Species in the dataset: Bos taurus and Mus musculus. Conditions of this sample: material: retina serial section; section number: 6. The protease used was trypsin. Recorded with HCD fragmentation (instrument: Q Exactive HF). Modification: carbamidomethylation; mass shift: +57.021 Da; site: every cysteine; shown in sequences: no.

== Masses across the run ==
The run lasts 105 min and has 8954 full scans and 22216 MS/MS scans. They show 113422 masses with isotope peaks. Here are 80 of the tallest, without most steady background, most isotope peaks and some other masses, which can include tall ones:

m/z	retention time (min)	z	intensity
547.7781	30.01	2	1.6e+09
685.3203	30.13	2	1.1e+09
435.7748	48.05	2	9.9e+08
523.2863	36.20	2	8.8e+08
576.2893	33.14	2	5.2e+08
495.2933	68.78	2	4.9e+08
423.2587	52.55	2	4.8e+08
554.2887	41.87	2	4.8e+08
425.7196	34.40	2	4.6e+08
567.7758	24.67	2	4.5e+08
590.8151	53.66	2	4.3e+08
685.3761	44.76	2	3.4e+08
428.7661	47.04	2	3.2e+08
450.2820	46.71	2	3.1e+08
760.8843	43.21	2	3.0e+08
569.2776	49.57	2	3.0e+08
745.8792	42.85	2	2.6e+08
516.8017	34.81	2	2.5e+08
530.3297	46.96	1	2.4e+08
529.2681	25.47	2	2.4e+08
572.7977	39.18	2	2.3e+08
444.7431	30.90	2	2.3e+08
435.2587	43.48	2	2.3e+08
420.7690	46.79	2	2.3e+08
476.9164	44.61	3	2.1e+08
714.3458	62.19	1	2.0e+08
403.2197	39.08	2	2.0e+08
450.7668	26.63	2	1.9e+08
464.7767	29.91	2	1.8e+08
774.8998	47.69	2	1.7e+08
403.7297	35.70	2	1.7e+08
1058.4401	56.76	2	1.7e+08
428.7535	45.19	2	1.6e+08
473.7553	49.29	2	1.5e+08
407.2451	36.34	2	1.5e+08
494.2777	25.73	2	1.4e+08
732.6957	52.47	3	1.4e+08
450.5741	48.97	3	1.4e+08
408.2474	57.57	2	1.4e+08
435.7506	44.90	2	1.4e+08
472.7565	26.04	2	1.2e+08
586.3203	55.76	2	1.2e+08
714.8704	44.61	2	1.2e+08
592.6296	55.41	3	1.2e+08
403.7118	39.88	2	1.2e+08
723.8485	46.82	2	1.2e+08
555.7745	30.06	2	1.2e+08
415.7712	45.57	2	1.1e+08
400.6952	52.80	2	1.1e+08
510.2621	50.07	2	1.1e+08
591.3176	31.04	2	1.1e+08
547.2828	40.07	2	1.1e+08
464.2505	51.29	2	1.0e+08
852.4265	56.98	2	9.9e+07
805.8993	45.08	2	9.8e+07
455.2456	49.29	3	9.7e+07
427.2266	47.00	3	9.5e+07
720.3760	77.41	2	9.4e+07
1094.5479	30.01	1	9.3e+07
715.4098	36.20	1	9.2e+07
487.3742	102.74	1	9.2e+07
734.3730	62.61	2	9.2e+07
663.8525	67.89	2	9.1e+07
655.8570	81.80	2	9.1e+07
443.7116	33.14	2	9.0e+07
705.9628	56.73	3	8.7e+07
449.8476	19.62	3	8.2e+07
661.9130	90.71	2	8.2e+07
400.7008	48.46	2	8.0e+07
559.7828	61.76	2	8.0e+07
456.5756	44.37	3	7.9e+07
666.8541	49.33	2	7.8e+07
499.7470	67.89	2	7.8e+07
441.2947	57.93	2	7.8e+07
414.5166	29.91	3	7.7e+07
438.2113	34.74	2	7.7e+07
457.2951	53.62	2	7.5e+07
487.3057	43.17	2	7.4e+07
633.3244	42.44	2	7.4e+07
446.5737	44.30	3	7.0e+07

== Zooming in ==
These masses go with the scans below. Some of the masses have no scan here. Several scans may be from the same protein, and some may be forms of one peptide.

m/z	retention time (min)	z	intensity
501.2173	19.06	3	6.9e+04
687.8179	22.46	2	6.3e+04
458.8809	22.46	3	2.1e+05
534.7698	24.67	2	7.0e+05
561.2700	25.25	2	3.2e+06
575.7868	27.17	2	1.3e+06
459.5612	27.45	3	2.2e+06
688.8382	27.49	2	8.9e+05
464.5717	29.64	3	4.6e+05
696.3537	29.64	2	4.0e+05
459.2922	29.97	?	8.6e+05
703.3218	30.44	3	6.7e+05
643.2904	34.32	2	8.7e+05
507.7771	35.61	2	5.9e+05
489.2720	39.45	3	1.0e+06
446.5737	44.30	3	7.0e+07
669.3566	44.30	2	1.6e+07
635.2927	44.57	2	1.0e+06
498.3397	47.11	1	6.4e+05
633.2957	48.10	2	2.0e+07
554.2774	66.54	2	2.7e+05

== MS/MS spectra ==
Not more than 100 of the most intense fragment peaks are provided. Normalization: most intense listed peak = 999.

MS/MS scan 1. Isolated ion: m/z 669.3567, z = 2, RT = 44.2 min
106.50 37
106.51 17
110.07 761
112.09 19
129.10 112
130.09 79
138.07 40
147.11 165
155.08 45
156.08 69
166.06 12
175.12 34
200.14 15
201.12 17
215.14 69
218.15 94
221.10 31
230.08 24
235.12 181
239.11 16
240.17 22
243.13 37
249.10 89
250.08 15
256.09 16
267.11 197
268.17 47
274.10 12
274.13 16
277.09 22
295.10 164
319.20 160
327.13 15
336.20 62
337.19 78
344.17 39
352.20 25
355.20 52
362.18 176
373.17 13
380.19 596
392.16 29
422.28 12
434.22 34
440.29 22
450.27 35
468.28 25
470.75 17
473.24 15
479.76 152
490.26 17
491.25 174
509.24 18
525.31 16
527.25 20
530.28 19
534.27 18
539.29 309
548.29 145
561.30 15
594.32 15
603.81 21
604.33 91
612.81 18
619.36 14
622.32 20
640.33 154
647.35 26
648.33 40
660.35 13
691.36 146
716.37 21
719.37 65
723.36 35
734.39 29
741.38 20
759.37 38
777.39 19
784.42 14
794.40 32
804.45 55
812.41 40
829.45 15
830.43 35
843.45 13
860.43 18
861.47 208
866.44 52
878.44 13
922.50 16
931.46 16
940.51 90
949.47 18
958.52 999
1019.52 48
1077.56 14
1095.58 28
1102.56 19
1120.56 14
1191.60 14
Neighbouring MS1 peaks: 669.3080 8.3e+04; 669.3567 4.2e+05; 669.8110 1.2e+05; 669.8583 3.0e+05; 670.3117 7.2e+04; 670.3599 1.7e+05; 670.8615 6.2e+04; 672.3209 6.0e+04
Peak assignments: 147.11 -> y(1) +K, 218.15 -> y(2) +A, 319.20 -> y(3) +T, 434.22 -> y(4) +D, 491.25 -> y(5) +G, 604.33 -> y(6) +I, 691.36 -> y(7) +S, 804.45 -> y(8) +L, 861.47 -> y(9) +G, 958.52 -> y(10) +P, 479.76 -> y(10)++, 1095.58 -> y(11) +H, 548.29 -> y(11)++, 612.81 -> y(12)++ +E, 243.13 -> b(2) +IE, 380.19 -> b(3) +H, 534.27 -> b(5) +PG, 647.35 -> b(6) +L, 734.39 -> b(7) +S, 1019.52 -> b(10) +IGD, 1120.56 -> b(11) +T, 1191.60 -> b(12) +A, 129.10 -> y(1)-H2O, 130.09 -> y(1)-NH3, 200.14 -> y(2)-H2O, 201.12 -> y(2)-NH3, 473.24 -> y(5)-H2O, 843.45 -> y(9)-H2O, 940.51 -> y(10)-H2O, 1077.56 -> y(11)-H2O, 539.29 -> y(11)-H2O++, 603.81 -> y(12)-H2O++, 362.18 -> b(3)-H2O, 716.37 -> b(7)-H2O, 829.45 -> b(8)-H2O, 1102.56 -> b(11)-H2O, 215.14 -> a(2), 352.20 -> a(3), 619.36 -> a(6), 660.35 -> parent-H2O++, 155.08 -> int PG, 235.12 -> int HP, 239.11 -> int EH-CO, 249.10 -> int EH-H2O, 256.09 -> int GDT-H2O, 267.11 -> int EH, 268.17 -> int PGL, 274.10 -> int GDT, 355.20 -> int PGLS, 373.17 -> int SIGD, 468.28 -> int PGLSI, 525.31 -> int PGLSIG, 110.07 -> imm H
Call: IEHPGLSIGDTAK (firm)
Source protein: High mobility group protein B2 (Hmgb2, P30681)
Probably co-isolated: DNNQFASASLDR [z=2] - 175.12 -> y(1), 230.08 -> b(2), 490.26 -> y(4), 561.30 -> y(5), 648.33 -> y(6), 719.37 -> y(7), 866.44 -> y(8)

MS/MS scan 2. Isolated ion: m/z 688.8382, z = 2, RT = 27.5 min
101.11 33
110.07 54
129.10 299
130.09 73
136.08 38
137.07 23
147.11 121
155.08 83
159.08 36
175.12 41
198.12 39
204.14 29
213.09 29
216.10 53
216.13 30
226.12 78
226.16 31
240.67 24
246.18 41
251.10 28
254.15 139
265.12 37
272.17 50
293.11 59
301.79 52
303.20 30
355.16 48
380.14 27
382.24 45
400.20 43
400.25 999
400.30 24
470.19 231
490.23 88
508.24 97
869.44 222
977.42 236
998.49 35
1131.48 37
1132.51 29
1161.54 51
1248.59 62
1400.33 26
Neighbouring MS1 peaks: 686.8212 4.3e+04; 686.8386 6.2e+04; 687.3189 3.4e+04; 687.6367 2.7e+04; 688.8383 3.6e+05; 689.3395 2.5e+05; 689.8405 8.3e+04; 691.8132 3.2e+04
Peak assignments: 147.11 -> y(1) +K, 246.18 -> y(2) +V, 303.20 -> y(3) +G, 400.25 -> y(4) +P, 869.44 -> y(8), 998.49 -> y(9) +E, 1161.54 -> y(10) +Y, 1248.59 -> y(11) +S, 216.13 -> b(2) +KS, 508.24 -> b(4) +YE, 977.42 -> b(8), 129.10 -> y(1)-H2O, 130.09 -> y(1)-NH3, 382.24 -> y(4)-H2O, 198.12 -> b(2)-H2O, 490.23 -> b(4)-H2O, 101.11 -> a(1), 155.08 -> int PG, 213.09 -> int DP, 226.12 -> int PQ, 251.10 -> int SY, 254.15 -> int PGV, 265.12 -> int YE-CO, 293.11 -> int YE, 355.16 -> int EPQ, 380.14 -> int SYE, 470.19 -> int PQED, 136.08 -> imm Y
Call: KSYEPQEDPGVK (firm)
Source protein: Transaldolase (Taldo1, Q93092)

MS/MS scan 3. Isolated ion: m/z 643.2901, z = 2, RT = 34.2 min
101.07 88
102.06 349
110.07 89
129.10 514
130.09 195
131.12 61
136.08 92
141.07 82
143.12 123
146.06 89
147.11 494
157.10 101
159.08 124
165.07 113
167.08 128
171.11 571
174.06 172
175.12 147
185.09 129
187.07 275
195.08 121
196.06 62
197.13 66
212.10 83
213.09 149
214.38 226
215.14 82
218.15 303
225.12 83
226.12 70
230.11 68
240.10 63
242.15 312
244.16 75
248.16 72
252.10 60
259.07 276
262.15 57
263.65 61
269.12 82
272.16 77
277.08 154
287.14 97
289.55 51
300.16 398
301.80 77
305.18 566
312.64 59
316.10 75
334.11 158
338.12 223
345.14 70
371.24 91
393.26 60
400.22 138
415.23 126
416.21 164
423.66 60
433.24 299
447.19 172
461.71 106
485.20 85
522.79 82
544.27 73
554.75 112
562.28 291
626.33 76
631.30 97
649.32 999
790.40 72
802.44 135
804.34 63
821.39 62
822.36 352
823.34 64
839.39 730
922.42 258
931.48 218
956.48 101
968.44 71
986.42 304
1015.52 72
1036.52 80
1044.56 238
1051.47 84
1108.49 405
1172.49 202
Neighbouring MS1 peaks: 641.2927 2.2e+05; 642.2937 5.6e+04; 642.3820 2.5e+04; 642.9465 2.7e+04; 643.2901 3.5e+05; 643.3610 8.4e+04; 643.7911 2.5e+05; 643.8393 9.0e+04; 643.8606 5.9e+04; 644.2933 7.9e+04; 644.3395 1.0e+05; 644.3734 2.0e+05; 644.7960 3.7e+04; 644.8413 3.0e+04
Peak assignments: 147.11 -> y(1) +K, 218.15 -> y(2) +A, 305.18 -> y(3) +S, 433.24 -> y(4) +Q, 562.28 -> y(5) +E, 649.32 -> y(6) +S, 839.39 -> y(7) +W[+3.9949], 986.42 -> y(8) +M[+15.9949], 1172.49 -> y(10) +GE, 171.11 -> b(2) +LG, 300.16 -> b(3) +E, 447.19 -> b(4) +M[+15.9949], 129.10 -> y(1)-H2O, 130.09 -> y(1)-NH3, 415.23 -> y(4)-H2O, 416.21 -> y(4)-NH3, 544.27 -> y(5)-H2O, 631.30 -> y(6)-H2O, 822.36 -> y(7)-NH3, 922.42 -> y(8)-CH4SO, 485.20 -> y(8)-NH3++, 1051.47 -> y(9)-CH4SO, 1108.49 -> y(10)-CH4SO, 143.12 -> a(2), 272.16 -> a(3), 141.07 -> int SA-H2O, 159.08 -> int SA, 187.07 -> int GE, 259.07 -> int EM[+15.9949]-H2O, 269.12 -> int QSA-H2O, 277.08 -> int EM[+15.9949], 287.14 -> int QSA, 316.10 -> int GEM[+15.9949]-H2O, 334.11 -> int GEM[+15.9949], 338.12 -> int M[+15.9949]W[+3.9949], 101.07 -> imm Q, 102.06 -> imm E
Call: LGEM[+15.9949]W[+3.9949]SEQSAK (good)
Source protein: High mobility group protein B2 (Hmgb2, P30681)

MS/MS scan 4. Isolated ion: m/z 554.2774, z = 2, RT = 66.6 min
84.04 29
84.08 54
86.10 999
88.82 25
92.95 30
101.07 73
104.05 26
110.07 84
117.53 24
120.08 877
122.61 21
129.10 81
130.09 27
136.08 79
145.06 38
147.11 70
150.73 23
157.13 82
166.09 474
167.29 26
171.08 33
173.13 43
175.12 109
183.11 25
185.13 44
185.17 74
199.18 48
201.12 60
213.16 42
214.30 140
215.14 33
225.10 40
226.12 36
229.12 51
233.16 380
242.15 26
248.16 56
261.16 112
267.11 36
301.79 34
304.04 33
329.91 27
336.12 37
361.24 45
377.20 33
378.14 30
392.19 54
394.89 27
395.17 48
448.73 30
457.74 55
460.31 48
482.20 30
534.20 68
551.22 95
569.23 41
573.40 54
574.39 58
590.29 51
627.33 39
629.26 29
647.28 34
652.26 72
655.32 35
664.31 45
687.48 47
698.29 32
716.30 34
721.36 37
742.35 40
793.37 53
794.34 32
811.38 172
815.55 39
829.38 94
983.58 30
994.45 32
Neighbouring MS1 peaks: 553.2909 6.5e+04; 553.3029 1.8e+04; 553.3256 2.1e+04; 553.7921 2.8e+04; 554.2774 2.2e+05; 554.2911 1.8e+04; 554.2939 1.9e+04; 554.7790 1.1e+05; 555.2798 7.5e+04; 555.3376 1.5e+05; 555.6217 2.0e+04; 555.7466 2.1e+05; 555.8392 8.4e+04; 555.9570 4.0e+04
Peak assignments: 166.09 -> y(1) +F, 590.29 -> y(5), 994.45 -> y(8) +FQE, 261.16 -> b(2) +LF, 655.32 -> b(5) +QEH, 742.35 -> b(6) +S, 829.38 -> b(7) +S, 811.38 -> b(7)-H2O, 233.16 -> a(2), 627.33 -> a(5), 173.13 -> int SI-CO, 183.11 -> int SI-H2O, 201.12 -> int SI, 225.10 -> int HS, 267.11 -> int EH, 395.17 -> int QEH, 482.20 -> int QEHS, 84.04 -> imm E-H2O, 86.10 -> imm L/I, 101.07 -> imm Q, 110.07 -> imm H, 120.08 -> imm F
Call: LFQEHSSIF (firm)
Source protein: Guanylate kinase (Guk1, Q64520)

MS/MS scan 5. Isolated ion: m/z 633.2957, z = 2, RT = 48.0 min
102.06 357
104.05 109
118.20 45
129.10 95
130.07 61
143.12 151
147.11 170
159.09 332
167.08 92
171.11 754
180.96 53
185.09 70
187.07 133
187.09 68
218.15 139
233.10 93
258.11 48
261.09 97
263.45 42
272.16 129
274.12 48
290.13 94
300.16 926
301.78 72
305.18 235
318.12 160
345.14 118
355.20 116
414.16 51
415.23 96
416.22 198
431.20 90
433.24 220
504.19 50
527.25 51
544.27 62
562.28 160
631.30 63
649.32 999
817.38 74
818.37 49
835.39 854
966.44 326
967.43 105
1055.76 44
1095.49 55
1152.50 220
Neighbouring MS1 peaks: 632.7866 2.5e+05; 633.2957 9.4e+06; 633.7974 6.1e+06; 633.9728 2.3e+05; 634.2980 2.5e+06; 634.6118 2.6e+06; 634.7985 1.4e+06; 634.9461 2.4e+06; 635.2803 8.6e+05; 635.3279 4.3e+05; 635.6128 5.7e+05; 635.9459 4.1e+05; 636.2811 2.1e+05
Against scan 3, this peptide measures about 19.99 Da lighter. Recurring here: scan 3's b(2), b(3), y(1), y(2), y(3), y(4), y(5) and y(6). Moved by the same mass: that scan's y(8) to 966.44, y(10) to 1152.50.
Peak assignments: 147.11 -> y(1) +K, 218.15 -> y(2) +A, 305.18 -> y(3) +S, 433.24 -> y(4) +Q, 562.28 -> y(5) +E, 649.32 -> y(6) +S, 835.39 -> y(7) +W, 966.44 -> y(8) +M, 1095.49 -> y(9) +E, 1152.50 -> y(10) +G, 171.11 -> b(2) +LG, 300.16 -> b(3) +E, 431.20 -> b(4) +M, 129.10 -> y(1)-H2O, 415.23 -> y(4)-H2O, 416.22 -> y(4)-NH3, 544.27 -> y(5)-H2O, 631.30 -> y(6)-H2O, 817.38 -> y(7)-H2O, 818.37 -> y(7)-NH3, 143.12 -> a(2), 272.16 -> a(3), 187.07 -> int GE, 233.10 -> int EM-CO, 258.11 -> int EQ, 261.09 -> int EM, 345.14 -> int SEQ, 504.19 -> int GEMW, 102.06 -> imm E, 104.05 -> imm M, 159.09 -> imm W
Call: LGEMWSEQSAK (firm)
Source protein: High mobility group protein B2 (Hmgb2, P30681)

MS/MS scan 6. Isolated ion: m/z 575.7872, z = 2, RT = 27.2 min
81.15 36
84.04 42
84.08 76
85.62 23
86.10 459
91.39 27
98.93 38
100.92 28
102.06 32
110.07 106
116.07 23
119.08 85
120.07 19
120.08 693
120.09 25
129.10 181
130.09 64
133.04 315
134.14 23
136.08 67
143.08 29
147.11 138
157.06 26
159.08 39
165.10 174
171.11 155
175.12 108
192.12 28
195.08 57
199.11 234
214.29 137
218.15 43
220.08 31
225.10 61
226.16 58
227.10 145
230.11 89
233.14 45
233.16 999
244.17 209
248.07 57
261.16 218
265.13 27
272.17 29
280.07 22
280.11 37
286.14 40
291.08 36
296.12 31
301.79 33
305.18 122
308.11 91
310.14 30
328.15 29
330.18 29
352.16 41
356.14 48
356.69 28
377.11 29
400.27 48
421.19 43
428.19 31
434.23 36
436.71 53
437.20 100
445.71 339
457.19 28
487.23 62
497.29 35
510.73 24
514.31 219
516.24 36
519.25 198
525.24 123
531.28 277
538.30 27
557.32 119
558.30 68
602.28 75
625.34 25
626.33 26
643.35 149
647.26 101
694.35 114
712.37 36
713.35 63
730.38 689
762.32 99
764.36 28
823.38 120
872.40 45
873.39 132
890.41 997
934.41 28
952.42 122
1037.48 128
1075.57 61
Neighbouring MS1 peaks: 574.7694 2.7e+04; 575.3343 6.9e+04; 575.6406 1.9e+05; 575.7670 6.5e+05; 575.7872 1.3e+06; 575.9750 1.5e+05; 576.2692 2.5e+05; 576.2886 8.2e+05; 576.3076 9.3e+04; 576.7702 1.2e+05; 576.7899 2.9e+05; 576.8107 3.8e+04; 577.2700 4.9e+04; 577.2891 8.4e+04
Peak assignments: 147.11 -> y(1) +K, 244.17 -> y(2) +P, 400.27 -> y(3) +R, 514.31 -> y(4) +N, 643.35 -> y(5) +E, 730.38 -> y(6) +S, 890.41 -> y(7) +C, 445.71 -> y(7)++, 1037.48 -> y(8) +F, 519.25 -> y(8)++, 261.16 -> b(2) +LF, 421.19 -> b(3) +C, 129.10 -> y(1)-H2O, 130.09 -> y(1)-NH3, 226.16 -> y(2)-H2O, 497.29 -> y(4)-NH3, 625.34 -> y(5)-H2O, 626.33 -> y(5)-NH3, 712.37 -> y(6)-H2O, 713.35 -> y(6)-NH3, 356.69 -> y(6)-H2O++, 872.40 -> y(7)-H2O, 873.39 -> y(7)-NH3, 436.71 -> y(7)-H2O++, 437.20 -> y(7)-NH3++, 510.73 -> y(8)-NH3++, 233.16 -> a(2), 220.08 -> int CS-CO, 248.07 -> int CS, 280.11 -> int FC-CO, 308.11 -> int FC, 377.11 -> int CSE, 487.23 -> int SENR, 84.04 -> imm E-H2O, 84.08 -> imm K-NH3, 86.10 -> imm L/I, 102.06 -> imm E, 120.08 -> imm F, 133.04 -> imm C(cam)
Call: LFCSENRPK (firm)
Source protein: High mobility group protein B2 (Hmgb2, P30681)

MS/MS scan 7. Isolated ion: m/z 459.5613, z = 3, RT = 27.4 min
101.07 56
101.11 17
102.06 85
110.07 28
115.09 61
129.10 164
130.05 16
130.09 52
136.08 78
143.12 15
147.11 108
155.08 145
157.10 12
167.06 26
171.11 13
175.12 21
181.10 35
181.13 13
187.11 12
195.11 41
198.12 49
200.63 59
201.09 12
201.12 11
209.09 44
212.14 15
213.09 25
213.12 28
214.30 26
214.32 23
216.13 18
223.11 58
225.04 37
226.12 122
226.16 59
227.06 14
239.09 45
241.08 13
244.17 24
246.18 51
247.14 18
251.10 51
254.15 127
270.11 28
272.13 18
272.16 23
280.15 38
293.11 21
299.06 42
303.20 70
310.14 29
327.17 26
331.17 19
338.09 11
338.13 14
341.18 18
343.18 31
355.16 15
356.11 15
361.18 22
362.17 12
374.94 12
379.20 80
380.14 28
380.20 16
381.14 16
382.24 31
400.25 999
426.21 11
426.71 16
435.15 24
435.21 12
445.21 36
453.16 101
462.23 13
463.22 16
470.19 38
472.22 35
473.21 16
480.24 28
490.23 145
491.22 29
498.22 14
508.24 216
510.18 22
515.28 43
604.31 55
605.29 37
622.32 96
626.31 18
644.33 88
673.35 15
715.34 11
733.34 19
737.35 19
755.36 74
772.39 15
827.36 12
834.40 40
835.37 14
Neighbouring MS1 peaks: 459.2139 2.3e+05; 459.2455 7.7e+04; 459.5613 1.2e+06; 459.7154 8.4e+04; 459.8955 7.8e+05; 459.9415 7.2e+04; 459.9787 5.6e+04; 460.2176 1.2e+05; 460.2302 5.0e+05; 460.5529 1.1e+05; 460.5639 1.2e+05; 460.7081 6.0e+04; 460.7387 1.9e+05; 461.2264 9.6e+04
Same neutral mass as scan 2, at another charge and at about the same time. Recurring here: that scan's b(2), b(4), y(1), y(2), y(3) and y(4).
Peak assignments: 147.11 -> y(1) +K, 246.18 -> y(2) +V, 303.20 -> y(3) +G, 400.25 -> y(4) +P, 200.63 -> y(4)++, 515.28 -> y(5) +D, 644.33 -> y(6) +E, 772.39 -> y(7) +Q, 216.13 -> b(2) +KS, 379.20 -> b(3) +Y, 508.24 -> b(4) +E, 605.29 -> b(5) +P, 733.34 -> b(6) +Q, 129.10 -> y(1)-H2O, 130.09 -> y(1)-NH3, 382.24 -> y(4)-H2O, 626.31 -> y(6)-H2O, 755.36 -> y(7)-NH3, 426.21 -> y(8)-H2O++, 426.71 -> y(8)-NH3++, 198.12 -> b(2)-H2O, 361.18 -> b(3)-H2O, 362.17 -> b(3)-NH3, 181.10 -> b(3)-H2O++, 490.23 -> b(4)-H2O, 715.34 -> b(6)-H2O, 101.11 -> a(1), 480.24 -> a(4), 155.08 -> int PG, 157.10 -> int GV, 213.09 -> int DP, 223.11 -> int SY-CO, 226.12 -> int PQ, 251.10 -> int SY, 254.15 -> int PGV, 270.11 -> int DPG, 293.11 -> int YE, 355.16 -> int EPQ, 380.14 -> int SYE, 470.19 -> int PQED, 101.07 -> imm Q, 102.06 -> imm E, 136.08 -> imm Y
Call: KSYEPQEDPGVK (firm)
Source protein: Transaldolase (Taldo1, Q93092)

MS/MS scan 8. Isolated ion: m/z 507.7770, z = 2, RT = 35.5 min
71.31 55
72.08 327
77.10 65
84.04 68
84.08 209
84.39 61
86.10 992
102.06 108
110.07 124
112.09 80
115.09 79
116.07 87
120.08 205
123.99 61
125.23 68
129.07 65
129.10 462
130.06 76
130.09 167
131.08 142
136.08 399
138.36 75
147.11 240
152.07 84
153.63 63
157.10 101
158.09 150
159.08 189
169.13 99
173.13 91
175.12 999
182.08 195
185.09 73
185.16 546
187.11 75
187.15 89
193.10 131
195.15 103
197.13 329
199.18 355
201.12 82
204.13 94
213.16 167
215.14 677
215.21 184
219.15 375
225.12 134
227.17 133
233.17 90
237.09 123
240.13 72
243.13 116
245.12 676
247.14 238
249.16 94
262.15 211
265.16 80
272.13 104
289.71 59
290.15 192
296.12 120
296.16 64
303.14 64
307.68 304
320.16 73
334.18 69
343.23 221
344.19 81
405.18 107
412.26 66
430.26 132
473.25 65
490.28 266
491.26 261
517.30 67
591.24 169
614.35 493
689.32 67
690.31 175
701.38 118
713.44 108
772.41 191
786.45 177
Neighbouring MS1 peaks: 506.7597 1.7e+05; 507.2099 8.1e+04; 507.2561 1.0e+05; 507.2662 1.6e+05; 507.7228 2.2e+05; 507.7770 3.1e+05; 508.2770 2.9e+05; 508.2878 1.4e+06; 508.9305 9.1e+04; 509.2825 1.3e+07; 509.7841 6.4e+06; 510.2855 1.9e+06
Peak assignments: 147.11 -> y(1) +K, 343.23 -> y(3) +PV, 430.26 -> y(4) +S, 517.30 -> y(5) +S, 614.35 -> y(6) +P, 307.68 -> y(6)++, 701.38 -> y(7) +S, 772.41 -> y(8) +A, 243.13 -> b(2) +EI, 129.10 -> y(1)-H2O, 130.09 -> y(1)-NH3, 412.26 -> y(4)-H2O, 225.12 -> b(2)-H2O, 296.16 -> b(3)-H2O, 102.06 -> a(1), 215.14 -> a(2), 72.08 -> imm V, 84.04 -> imm E-H2O, 84.08 -> imm K-NH3, 86.10 -> imm L/I
Call: EIASPSSPVK (firm)
Source protein: Ankyrin-2 (Ank2, Q8C8R3)

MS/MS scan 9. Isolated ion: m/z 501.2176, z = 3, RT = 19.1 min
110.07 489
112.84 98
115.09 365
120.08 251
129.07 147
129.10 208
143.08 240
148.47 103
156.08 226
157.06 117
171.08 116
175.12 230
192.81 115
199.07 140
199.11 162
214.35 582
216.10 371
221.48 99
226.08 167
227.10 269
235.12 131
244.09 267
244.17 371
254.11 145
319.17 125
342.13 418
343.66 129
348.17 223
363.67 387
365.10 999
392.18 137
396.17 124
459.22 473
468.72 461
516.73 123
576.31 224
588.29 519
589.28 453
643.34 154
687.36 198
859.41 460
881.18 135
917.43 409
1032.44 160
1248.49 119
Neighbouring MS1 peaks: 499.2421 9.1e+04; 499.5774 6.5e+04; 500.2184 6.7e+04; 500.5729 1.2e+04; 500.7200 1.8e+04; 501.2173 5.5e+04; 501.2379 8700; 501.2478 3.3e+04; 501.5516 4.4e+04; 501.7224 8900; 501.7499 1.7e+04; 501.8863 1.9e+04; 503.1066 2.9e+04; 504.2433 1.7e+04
Peak assignments: 175.12 -> y(1) +R, 319.17 -> y(3) +GS, 576.31 -> y(5) +KE, 917.43 -> y(8) +PED, 459.22 -> y(8)++, 1032.44 -> y(9) +D, 516.73 -> y(9)++, 244.09 -> b(2) +NE, 226.08 -> b(2)-H2O, 216.10 -> a(2), 342.13 -> int PED
Call: NEPEDPEDKEGSR (firm)
Source protein: Protein kinase C binding protein 1 (Zmynd8, Q80Y82)

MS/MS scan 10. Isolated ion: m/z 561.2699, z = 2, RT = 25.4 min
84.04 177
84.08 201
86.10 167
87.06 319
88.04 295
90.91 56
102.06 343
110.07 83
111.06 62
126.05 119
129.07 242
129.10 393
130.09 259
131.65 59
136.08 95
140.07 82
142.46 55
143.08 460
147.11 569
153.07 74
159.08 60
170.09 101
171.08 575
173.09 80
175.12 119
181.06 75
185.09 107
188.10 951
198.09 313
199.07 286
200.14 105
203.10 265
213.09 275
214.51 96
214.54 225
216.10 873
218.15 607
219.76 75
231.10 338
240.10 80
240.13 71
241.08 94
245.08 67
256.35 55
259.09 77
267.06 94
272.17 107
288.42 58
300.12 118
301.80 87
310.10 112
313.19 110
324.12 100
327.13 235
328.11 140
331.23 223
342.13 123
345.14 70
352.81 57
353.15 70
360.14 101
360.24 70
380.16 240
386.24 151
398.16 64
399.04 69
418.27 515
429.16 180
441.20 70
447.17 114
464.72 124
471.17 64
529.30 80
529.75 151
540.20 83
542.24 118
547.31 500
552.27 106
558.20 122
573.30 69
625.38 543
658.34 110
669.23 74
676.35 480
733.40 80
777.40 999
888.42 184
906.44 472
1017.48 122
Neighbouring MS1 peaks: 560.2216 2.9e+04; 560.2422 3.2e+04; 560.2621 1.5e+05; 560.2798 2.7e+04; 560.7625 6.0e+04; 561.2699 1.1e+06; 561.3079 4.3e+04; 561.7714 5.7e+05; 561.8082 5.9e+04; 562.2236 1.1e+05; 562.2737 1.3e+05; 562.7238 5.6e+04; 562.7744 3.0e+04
Peak assignments: 147.11 -> y(1) +K, 218.15 -> y(2) +A, 331.23 -> y(3) +L, 418.27 -> y(4) +S, 547.31 -> y(5) +E, 676.35 -> y(6) +E, 777.40 -> y(7) +T, 906.44 -> y(8) +E, 216.10 -> b(2) +NT, 345.14 -> b(3) +E, 129.10 -> y(1)-H2O, 130.09 -> y(1)-NH3, 200.14 -> y(2)-H2O, 529.30 -> y(5)-H2O, 658.34 -> y(6)-H2O, 888.42 -> y(8)-H2O, 198.09 -> b(2)-H2O, 199.07 -> b(2)-NH3, 327.13 -> b(3)-H2O, 328.11 -> b(3)-NH3, 429.16 -> b(4)-NH3, 558.20 -> b(5)-NH3, 87.06 -> a(1), 188.10 -> a(2), 552.27 -> parent-H2O++, 203.10 -> int TE-CO, 213.09 -> int TE-H2O, 231.10 -> int TE, 241.08 -> int EE-H2O, 259.09 -> int EE, 342.13 -> int ETE-H2O, 360.14 -> int ETE, 447.17 -> int TEES, 84.04 -> imm E-H2O, 84.08 -> imm K-NH3, 86.10 -> imm L/I, 102.06 -> imm E
Call: NTETEESLAK (firm)
Source protein: Guanylate kinase (Guk1, Q64520)

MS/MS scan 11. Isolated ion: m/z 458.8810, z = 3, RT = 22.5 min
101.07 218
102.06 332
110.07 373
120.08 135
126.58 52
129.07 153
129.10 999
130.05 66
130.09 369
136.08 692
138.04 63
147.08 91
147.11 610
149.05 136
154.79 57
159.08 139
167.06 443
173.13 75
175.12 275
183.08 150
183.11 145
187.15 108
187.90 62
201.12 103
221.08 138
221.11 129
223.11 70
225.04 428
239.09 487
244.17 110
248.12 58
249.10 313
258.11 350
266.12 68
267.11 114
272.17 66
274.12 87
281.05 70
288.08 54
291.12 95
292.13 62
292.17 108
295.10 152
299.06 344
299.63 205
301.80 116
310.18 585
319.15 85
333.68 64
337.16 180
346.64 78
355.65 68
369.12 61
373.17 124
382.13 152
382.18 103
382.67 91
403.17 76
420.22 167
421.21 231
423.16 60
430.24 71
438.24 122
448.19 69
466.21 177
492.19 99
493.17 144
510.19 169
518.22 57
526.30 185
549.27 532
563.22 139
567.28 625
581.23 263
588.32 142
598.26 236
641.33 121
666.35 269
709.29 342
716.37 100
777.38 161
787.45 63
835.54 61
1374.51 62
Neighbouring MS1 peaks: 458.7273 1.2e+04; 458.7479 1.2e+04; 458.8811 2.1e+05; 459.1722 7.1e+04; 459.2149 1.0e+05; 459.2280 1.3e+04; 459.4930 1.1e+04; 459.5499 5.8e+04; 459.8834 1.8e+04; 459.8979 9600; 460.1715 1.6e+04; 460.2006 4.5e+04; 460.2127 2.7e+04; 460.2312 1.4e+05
Peak assignments: 147.11 -> y(1) +K, 310.18 -> y(2) +Y, 438.24 -> y(3) +Q, 567.28 -> y(4) +E, 666.35 -> y(5) +V, 333.68 -> y(5)++, 337.16 -> b(3) +AQH, 466.21 -> b(4) +E, 581.23 -> b(5) +D, 291.12 -> b(5)++, 709.29 -> b(6) +Q, 129.10 -> y(1)-H2O, 130.09 -> y(1)-NH3, 292.17 -> y(2)-H2O, 147.08 -> y(2)-NH3++, 420.22 -> y(3)-H2O, 421.21 -> y(3)-NH3, 549.27 -> y(4)-H2O, 777.38 -> y(6)-NH3, 183.08 -> b(2)-NH3, 319.15 -> b(3)-H2O, 448.19 -> b(4)-H2O, 563.22 -> b(5)-H2O, 346.64 -> b(6)-NH3++, 510.19 -> int QHED, 101.07 -> imm Q, 102.06 -> imm E, 110.07 -> imm H, 136.08 -> imm Y
Call: AQHEDQVEQYK (firm)
Source protein: Prelamin-A/C (Lmna, P48678)

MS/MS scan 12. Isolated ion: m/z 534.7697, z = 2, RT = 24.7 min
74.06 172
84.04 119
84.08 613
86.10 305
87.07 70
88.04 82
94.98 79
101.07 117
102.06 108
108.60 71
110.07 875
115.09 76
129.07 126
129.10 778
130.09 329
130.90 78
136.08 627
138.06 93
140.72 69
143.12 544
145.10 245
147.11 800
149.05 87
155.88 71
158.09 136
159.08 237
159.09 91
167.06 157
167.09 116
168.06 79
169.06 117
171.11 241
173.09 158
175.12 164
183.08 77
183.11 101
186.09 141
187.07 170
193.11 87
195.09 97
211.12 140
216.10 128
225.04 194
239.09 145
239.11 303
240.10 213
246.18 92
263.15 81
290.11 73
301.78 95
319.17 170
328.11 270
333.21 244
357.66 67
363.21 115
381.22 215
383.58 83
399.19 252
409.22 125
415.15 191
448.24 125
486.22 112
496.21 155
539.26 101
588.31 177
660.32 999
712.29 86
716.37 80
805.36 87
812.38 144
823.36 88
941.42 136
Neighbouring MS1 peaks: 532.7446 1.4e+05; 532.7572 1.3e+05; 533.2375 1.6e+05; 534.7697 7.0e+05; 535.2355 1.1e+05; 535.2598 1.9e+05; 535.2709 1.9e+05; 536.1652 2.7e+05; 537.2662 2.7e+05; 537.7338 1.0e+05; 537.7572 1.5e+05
Peak assignments: 147.11 -> y(1) +K, 246.18 -> y(2) +V, 333.21 -> y(3) +S, 448.24 -> y(4) +D, 660.32 -> y(6) +PD, 399.19 -> y(7)++ +H, 171.11 -> b(2) +GL, 409.22 -> b(4) +TH, 823.36 -> b(8), 129.10 -> y(1)-H2O, 130.09 -> y(1)-NH3, 805.36 -> b(8)-H2O, 143.12 -> a(2), 381.22 -> a(4), 328.11 -> int PDD, 415.15 -> int PDDS, 74.06 -> imm T, 84.08 -> imm K-NH3, 86.10 -> imm L/I, 88.04 -> imm D, 110.07 -> imm H
Call: GLTHPDDSVK (firm)
Source protein: 26S proteasome non-ATPase regulatory subunit 5 (Psmd5, Q8BJY1)

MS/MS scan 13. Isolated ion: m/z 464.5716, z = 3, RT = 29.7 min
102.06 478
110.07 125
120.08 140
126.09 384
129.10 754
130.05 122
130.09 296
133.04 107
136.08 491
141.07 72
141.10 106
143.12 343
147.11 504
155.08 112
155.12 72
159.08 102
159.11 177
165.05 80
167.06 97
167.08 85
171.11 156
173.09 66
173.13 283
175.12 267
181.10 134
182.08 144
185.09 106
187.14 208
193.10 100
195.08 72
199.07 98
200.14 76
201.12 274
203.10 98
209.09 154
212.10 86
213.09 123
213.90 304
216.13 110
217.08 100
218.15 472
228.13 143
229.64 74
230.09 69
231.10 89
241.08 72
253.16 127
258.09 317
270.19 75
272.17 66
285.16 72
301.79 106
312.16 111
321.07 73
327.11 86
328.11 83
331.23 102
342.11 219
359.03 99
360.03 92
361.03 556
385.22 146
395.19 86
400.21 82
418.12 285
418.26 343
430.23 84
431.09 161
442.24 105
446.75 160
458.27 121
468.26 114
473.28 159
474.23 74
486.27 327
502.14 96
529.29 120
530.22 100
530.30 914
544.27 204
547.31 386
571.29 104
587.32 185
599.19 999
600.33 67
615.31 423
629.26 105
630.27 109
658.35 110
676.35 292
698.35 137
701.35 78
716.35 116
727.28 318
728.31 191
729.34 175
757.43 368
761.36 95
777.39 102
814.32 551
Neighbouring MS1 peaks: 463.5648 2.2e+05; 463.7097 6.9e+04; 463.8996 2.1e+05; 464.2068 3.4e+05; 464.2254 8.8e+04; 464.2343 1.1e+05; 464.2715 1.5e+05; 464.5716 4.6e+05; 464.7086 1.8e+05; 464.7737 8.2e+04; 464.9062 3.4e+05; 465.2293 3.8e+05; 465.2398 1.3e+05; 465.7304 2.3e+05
Compared with scan 10, this peptide measures about 270.17 Da heavier. Shared peaks include scan 10's y(1), y(2), y(3), y(4), y(5), y(6) and y(7). Shifted by that mass: that scan's b(2) to 486.27 (b(4) here), b(3) to 615.31 (b(5) here).
Peak assignments: 147.11 -> y(1) +K, 218.15 -> y(2) +A, 331.23 -> y(3) +L, 418.26 -> y(4) +S, 547.31 -> y(5) +E, 676.35 -> y(6) +E, 777.39 -> y(7) +T, 270.19 -> b(2) +LR, 385.22 -> b(3) +N[+0.9840], 486.27 -> b(4) +T, 615.31 -> b(5) +E, 716.35 -> b(6) +T, 129.10 -> y(1)-H2O, 130.09 -> y(1)-NH3, 200.14 -> y(2)-H2O, 201.12 -> y(2)-NH3, 529.29 -> y(5)-H2O, 253.16 -> b(2)-NH3, 468.26 -> b(4)-H2O, 698.35 -> b(6)-H2O, 458.27 -> a(4), 587.32 -> a(5), 102.06 -> imm E
Call: LRN[+0.9840]TETEESLAK (firm)
Source protein: Guanylate kinase (Guk1, Q64520)

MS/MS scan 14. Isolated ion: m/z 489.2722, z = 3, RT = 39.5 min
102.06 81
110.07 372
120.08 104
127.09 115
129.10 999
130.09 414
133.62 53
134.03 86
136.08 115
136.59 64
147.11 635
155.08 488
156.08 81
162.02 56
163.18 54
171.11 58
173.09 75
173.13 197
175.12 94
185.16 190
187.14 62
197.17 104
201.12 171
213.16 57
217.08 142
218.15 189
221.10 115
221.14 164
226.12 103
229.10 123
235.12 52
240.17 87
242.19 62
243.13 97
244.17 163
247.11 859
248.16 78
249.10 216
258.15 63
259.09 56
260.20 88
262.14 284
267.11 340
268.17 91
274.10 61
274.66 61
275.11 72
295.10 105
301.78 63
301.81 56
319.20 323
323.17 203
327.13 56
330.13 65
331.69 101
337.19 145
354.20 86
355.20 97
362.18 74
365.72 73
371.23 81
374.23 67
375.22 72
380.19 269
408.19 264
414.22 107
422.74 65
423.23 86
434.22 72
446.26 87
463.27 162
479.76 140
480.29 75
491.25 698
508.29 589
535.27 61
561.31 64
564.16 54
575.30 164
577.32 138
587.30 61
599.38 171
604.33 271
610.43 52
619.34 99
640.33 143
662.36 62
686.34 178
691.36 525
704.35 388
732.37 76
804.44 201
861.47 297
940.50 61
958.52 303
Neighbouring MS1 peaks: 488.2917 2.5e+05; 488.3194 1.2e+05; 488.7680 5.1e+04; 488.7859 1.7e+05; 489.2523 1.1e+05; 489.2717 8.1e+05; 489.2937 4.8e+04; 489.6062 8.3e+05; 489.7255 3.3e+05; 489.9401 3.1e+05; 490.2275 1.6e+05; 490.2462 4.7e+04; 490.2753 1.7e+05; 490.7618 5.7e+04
Relative to scan 1, the neutral mass is about 128.10 Da heavier. The peaks in common include that scan's y(4), y(5), y(6), y(7), y(8), y(9), y(10) and y(10)++. Shifted by that mass: that scan's b(2) to 371.23 (b(3) here), b(3) to 508.29 (b(4) here), b(5) to 662.36 (b(6) here).
Peak assignments: 147.11 -> y(1) +K, 218.15 -> y(2) +A, 319.20 -> y(3) +T, 434.22 -> y(4) +D, 491.25 -> y(5) +G, 604.33 -> y(6) +I, 691.36 -> y(7) +S, 804.44 -> y(8) +L, 861.47 -> y(9) +G, 958.52 -> y(10) +P, 479.76 -> y(10)++, 242.19 -> b(2) +KI, 371.23 -> b(3) +E, 508.29 -> b(4) +H, 662.36 -> b(6) +PG, 331.69 -> b(6)++, 129.10 -> y(1)-H2O, 130.09 -> y(1)-NH3, 201.12 -> y(2)-NH3, 587.30 -> y(6)-NH3, 940.50 -> y(10)-H2O, 354.20 -> b(3)-NH3, 323.17 -> b(6)-NH3++, 422.74 -> b(8)-H2O++, 423.23 -> b(8)-NH3++, 480.29 -> a(4), 258.15 -> int GLS, 268.17 -> int PGL, 274.10 -> int GDT, 355.20 -> int PGLS, 362.18 -> int IEH-H2O, 380.19 -> int IEH, 102.06 -> imm E, 110.07 -> imm H
Call: KIEHPGLSIGDTAK (firm)
Source protein: High mobility group protein B2 (Hmgb2, P30681)

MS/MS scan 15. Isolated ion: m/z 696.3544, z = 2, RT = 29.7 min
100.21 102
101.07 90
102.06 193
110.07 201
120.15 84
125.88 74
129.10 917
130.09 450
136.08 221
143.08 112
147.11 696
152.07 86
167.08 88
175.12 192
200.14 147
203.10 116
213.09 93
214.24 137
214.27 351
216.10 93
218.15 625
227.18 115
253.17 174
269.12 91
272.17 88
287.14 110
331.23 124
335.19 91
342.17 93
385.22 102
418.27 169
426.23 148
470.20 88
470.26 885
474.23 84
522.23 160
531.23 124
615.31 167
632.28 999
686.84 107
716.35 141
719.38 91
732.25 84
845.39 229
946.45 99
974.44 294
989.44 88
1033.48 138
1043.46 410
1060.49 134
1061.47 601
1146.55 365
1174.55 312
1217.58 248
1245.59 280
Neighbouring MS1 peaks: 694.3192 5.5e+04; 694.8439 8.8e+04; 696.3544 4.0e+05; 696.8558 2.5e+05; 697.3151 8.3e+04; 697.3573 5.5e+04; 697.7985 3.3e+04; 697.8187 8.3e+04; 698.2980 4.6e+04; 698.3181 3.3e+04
Same neutral mass as scan 13, in a different charge state and at about the same time. Recurring here: that scan's b(3), b(5), b(6), y(1), y(2), y(3) and y(4).
Peak assignments: 147.11 -> y(1) +K, 218.15 -> y(2) +A, 331.23 -> y(3) +L, 418.27 -> y(4) +S, 385.22 -> b(3) +LRN[+0.9840], 615.31 -> b(5) +TE, 716.35 -> b(6) +T, 845.39 -> b(7) +E, 974.44 -> b(8) +E, 1061.47 -> b(9) +S, 531.23 -> b(9)++, 1174.55 -> b(10) +L, 1245.59 -> b(11) +A, 129.10 -> y(1)-H2O, 130.09 -> y(1)-NH3, 200.14 -> y(2)-H2O, 253.17 -> b(2)-NH3, 1043.46 -> b(9)-H2O, 522.23 -> b(9)-H2O++, 946.45 -> a(8), 1146.55 -> a(10), 102.06 -> imm E
Call: LRN[+0.9840]TETEESLAK (firm)
Source protein: Guanylate kinase (Guk1, Q64520)

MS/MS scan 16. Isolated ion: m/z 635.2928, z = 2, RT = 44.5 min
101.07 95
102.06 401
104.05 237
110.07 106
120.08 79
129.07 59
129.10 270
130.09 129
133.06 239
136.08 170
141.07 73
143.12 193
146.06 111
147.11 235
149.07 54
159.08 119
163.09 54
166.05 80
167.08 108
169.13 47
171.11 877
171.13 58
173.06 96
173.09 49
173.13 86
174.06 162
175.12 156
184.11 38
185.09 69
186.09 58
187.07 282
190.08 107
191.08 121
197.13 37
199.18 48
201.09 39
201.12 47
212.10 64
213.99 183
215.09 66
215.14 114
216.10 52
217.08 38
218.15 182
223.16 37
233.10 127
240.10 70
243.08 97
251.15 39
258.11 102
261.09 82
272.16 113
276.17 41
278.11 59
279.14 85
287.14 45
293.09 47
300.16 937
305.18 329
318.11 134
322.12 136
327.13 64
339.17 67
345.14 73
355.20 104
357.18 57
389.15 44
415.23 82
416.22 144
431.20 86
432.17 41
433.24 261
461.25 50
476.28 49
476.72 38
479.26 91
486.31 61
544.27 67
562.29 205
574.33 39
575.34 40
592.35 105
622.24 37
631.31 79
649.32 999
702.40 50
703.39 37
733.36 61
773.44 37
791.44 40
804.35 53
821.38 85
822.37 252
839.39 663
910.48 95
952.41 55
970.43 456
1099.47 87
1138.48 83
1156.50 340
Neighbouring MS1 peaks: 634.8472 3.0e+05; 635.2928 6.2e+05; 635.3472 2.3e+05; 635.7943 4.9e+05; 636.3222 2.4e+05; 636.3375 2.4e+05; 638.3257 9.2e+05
Against scan 5, the neutral mass is about 3.99 Da heavier. Shared peaks include scan 5's b(3), b(4), y(1), y(2), y(3), y(4), y(5) and y(6). Shifted by that mass: scan 5's y(7) to 839.39, y(8) to 970.43, y(9) to 1099.47, y(10) to 1156.50.
Peak assignments: 147.11 -> y(1) +K, 218.15 -> y(2) +A, 305.18 -> y(3) +S, 433.24 -> y(4) +Q, 562.29 -> y(5) +E, 649.32 -> y(6) +S, 839.39 -> y(7) +W[+3.9949], 970.43 -> y(8) +M, 1099.47 -> y(9) +E, 1156.50 -> y(10) +G, 171.11 -> b(2) +LG, 300.16 -> b(3) +E, 431.20 -> b(4) +M, 129.10 -> y(1)-H2O, 130.09 -> y(1)-NH3, 201.12 -> y(2)-NH3, 415.23 -> y(4)-H2O, 416.22 -> y(4)-NH3, 544.27 -> y(5)-H2O, 631.31 -> y(6)-H2O, 821.38 -> y(7)-H2O, 822.37 -> y(7)-NH3, 1138.48 -> y(10)-H2O, 143.12 -> a(2), 272.16 -> a(3), 141.07 -> int SA-H2O, 159.08 -> int SA, 187.07 -> int GE, 216.10 -> int QS, 217.08 -> int SE, 233.10 -> int EM-CO, 240.10 -> int EQ-H2O, 243.08 -> int EM-H2O, 258.11 -> int EQ, 261.09 -> int EM, 278.11 -> int W[+3.9949]S, 287.14 -> int QSA, 318.11 -> int GEM, 322.12 -> int MW[+3.9949], 327.13 -> int SEQ-H2O, 345.14 -> int SEQ, 432.17 -> int SEQS, 101.07 -> imm Q, 102.06 -> imm E, 104.05 -> imm M
Call: LGEMW[+3.9949]SEQSAK (good)
Source protein: High mobility group protein B2 (Hmgb2, P30681)

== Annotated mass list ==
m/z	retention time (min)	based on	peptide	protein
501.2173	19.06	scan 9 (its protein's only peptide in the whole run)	NEPEDPEDKEGSR	Zmynd8 (rests on one peptide)
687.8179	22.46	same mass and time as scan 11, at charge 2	AQHEDQVEQYK	Lmna
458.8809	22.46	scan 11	AQHEDQVEQYK	Lmna
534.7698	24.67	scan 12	GLTHPDDSVK	Psmd5
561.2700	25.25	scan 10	NTETEESLAK	Guk1
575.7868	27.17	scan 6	LFCSENRPK	Hmgb2
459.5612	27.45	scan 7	KSYEPQEDPGVK	Taldo1
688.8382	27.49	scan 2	KSYEPQEDPGVK	Taldo1
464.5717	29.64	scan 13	LRN[+0.9840]TETEESLAK	Guk1
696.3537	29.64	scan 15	LRN[+0.9840]TETEESLAK	Guk1
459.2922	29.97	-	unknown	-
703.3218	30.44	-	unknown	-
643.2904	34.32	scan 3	LGEM[+15.9949]W[+3.9949]SEQSAK	Hmgb2
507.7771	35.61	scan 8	EIASPSSPVK	Ank2
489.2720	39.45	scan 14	KIEHPGLSIGDTAK	Hmgb2
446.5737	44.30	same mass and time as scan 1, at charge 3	IEHPGLSIGDTAK	Hmgb2
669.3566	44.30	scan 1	IEHPGLSIGDTAK	Hmgb2
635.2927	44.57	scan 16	LGEMW[+3.9949]SEQSAK	Hmgb2
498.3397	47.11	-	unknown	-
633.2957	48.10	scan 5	LGEMWSEQSAK	Hmgb2
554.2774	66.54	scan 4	LFQEHSSIF	Guk1

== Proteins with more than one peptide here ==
- Scans 1, 3, 5, 6, 14 and 16: 4 peptides of High mobility group protein B2 (Hmgb2, P30681). These scans cover residues 104-112, 114-127 and 129-139 of its 210 residues.
- Scans 4, 10, 13 and 15: 3 peptides of Guanylate kinase (Guk1, Q64520). These scans cover residues 24-32 and 136-147 of its 198 residues.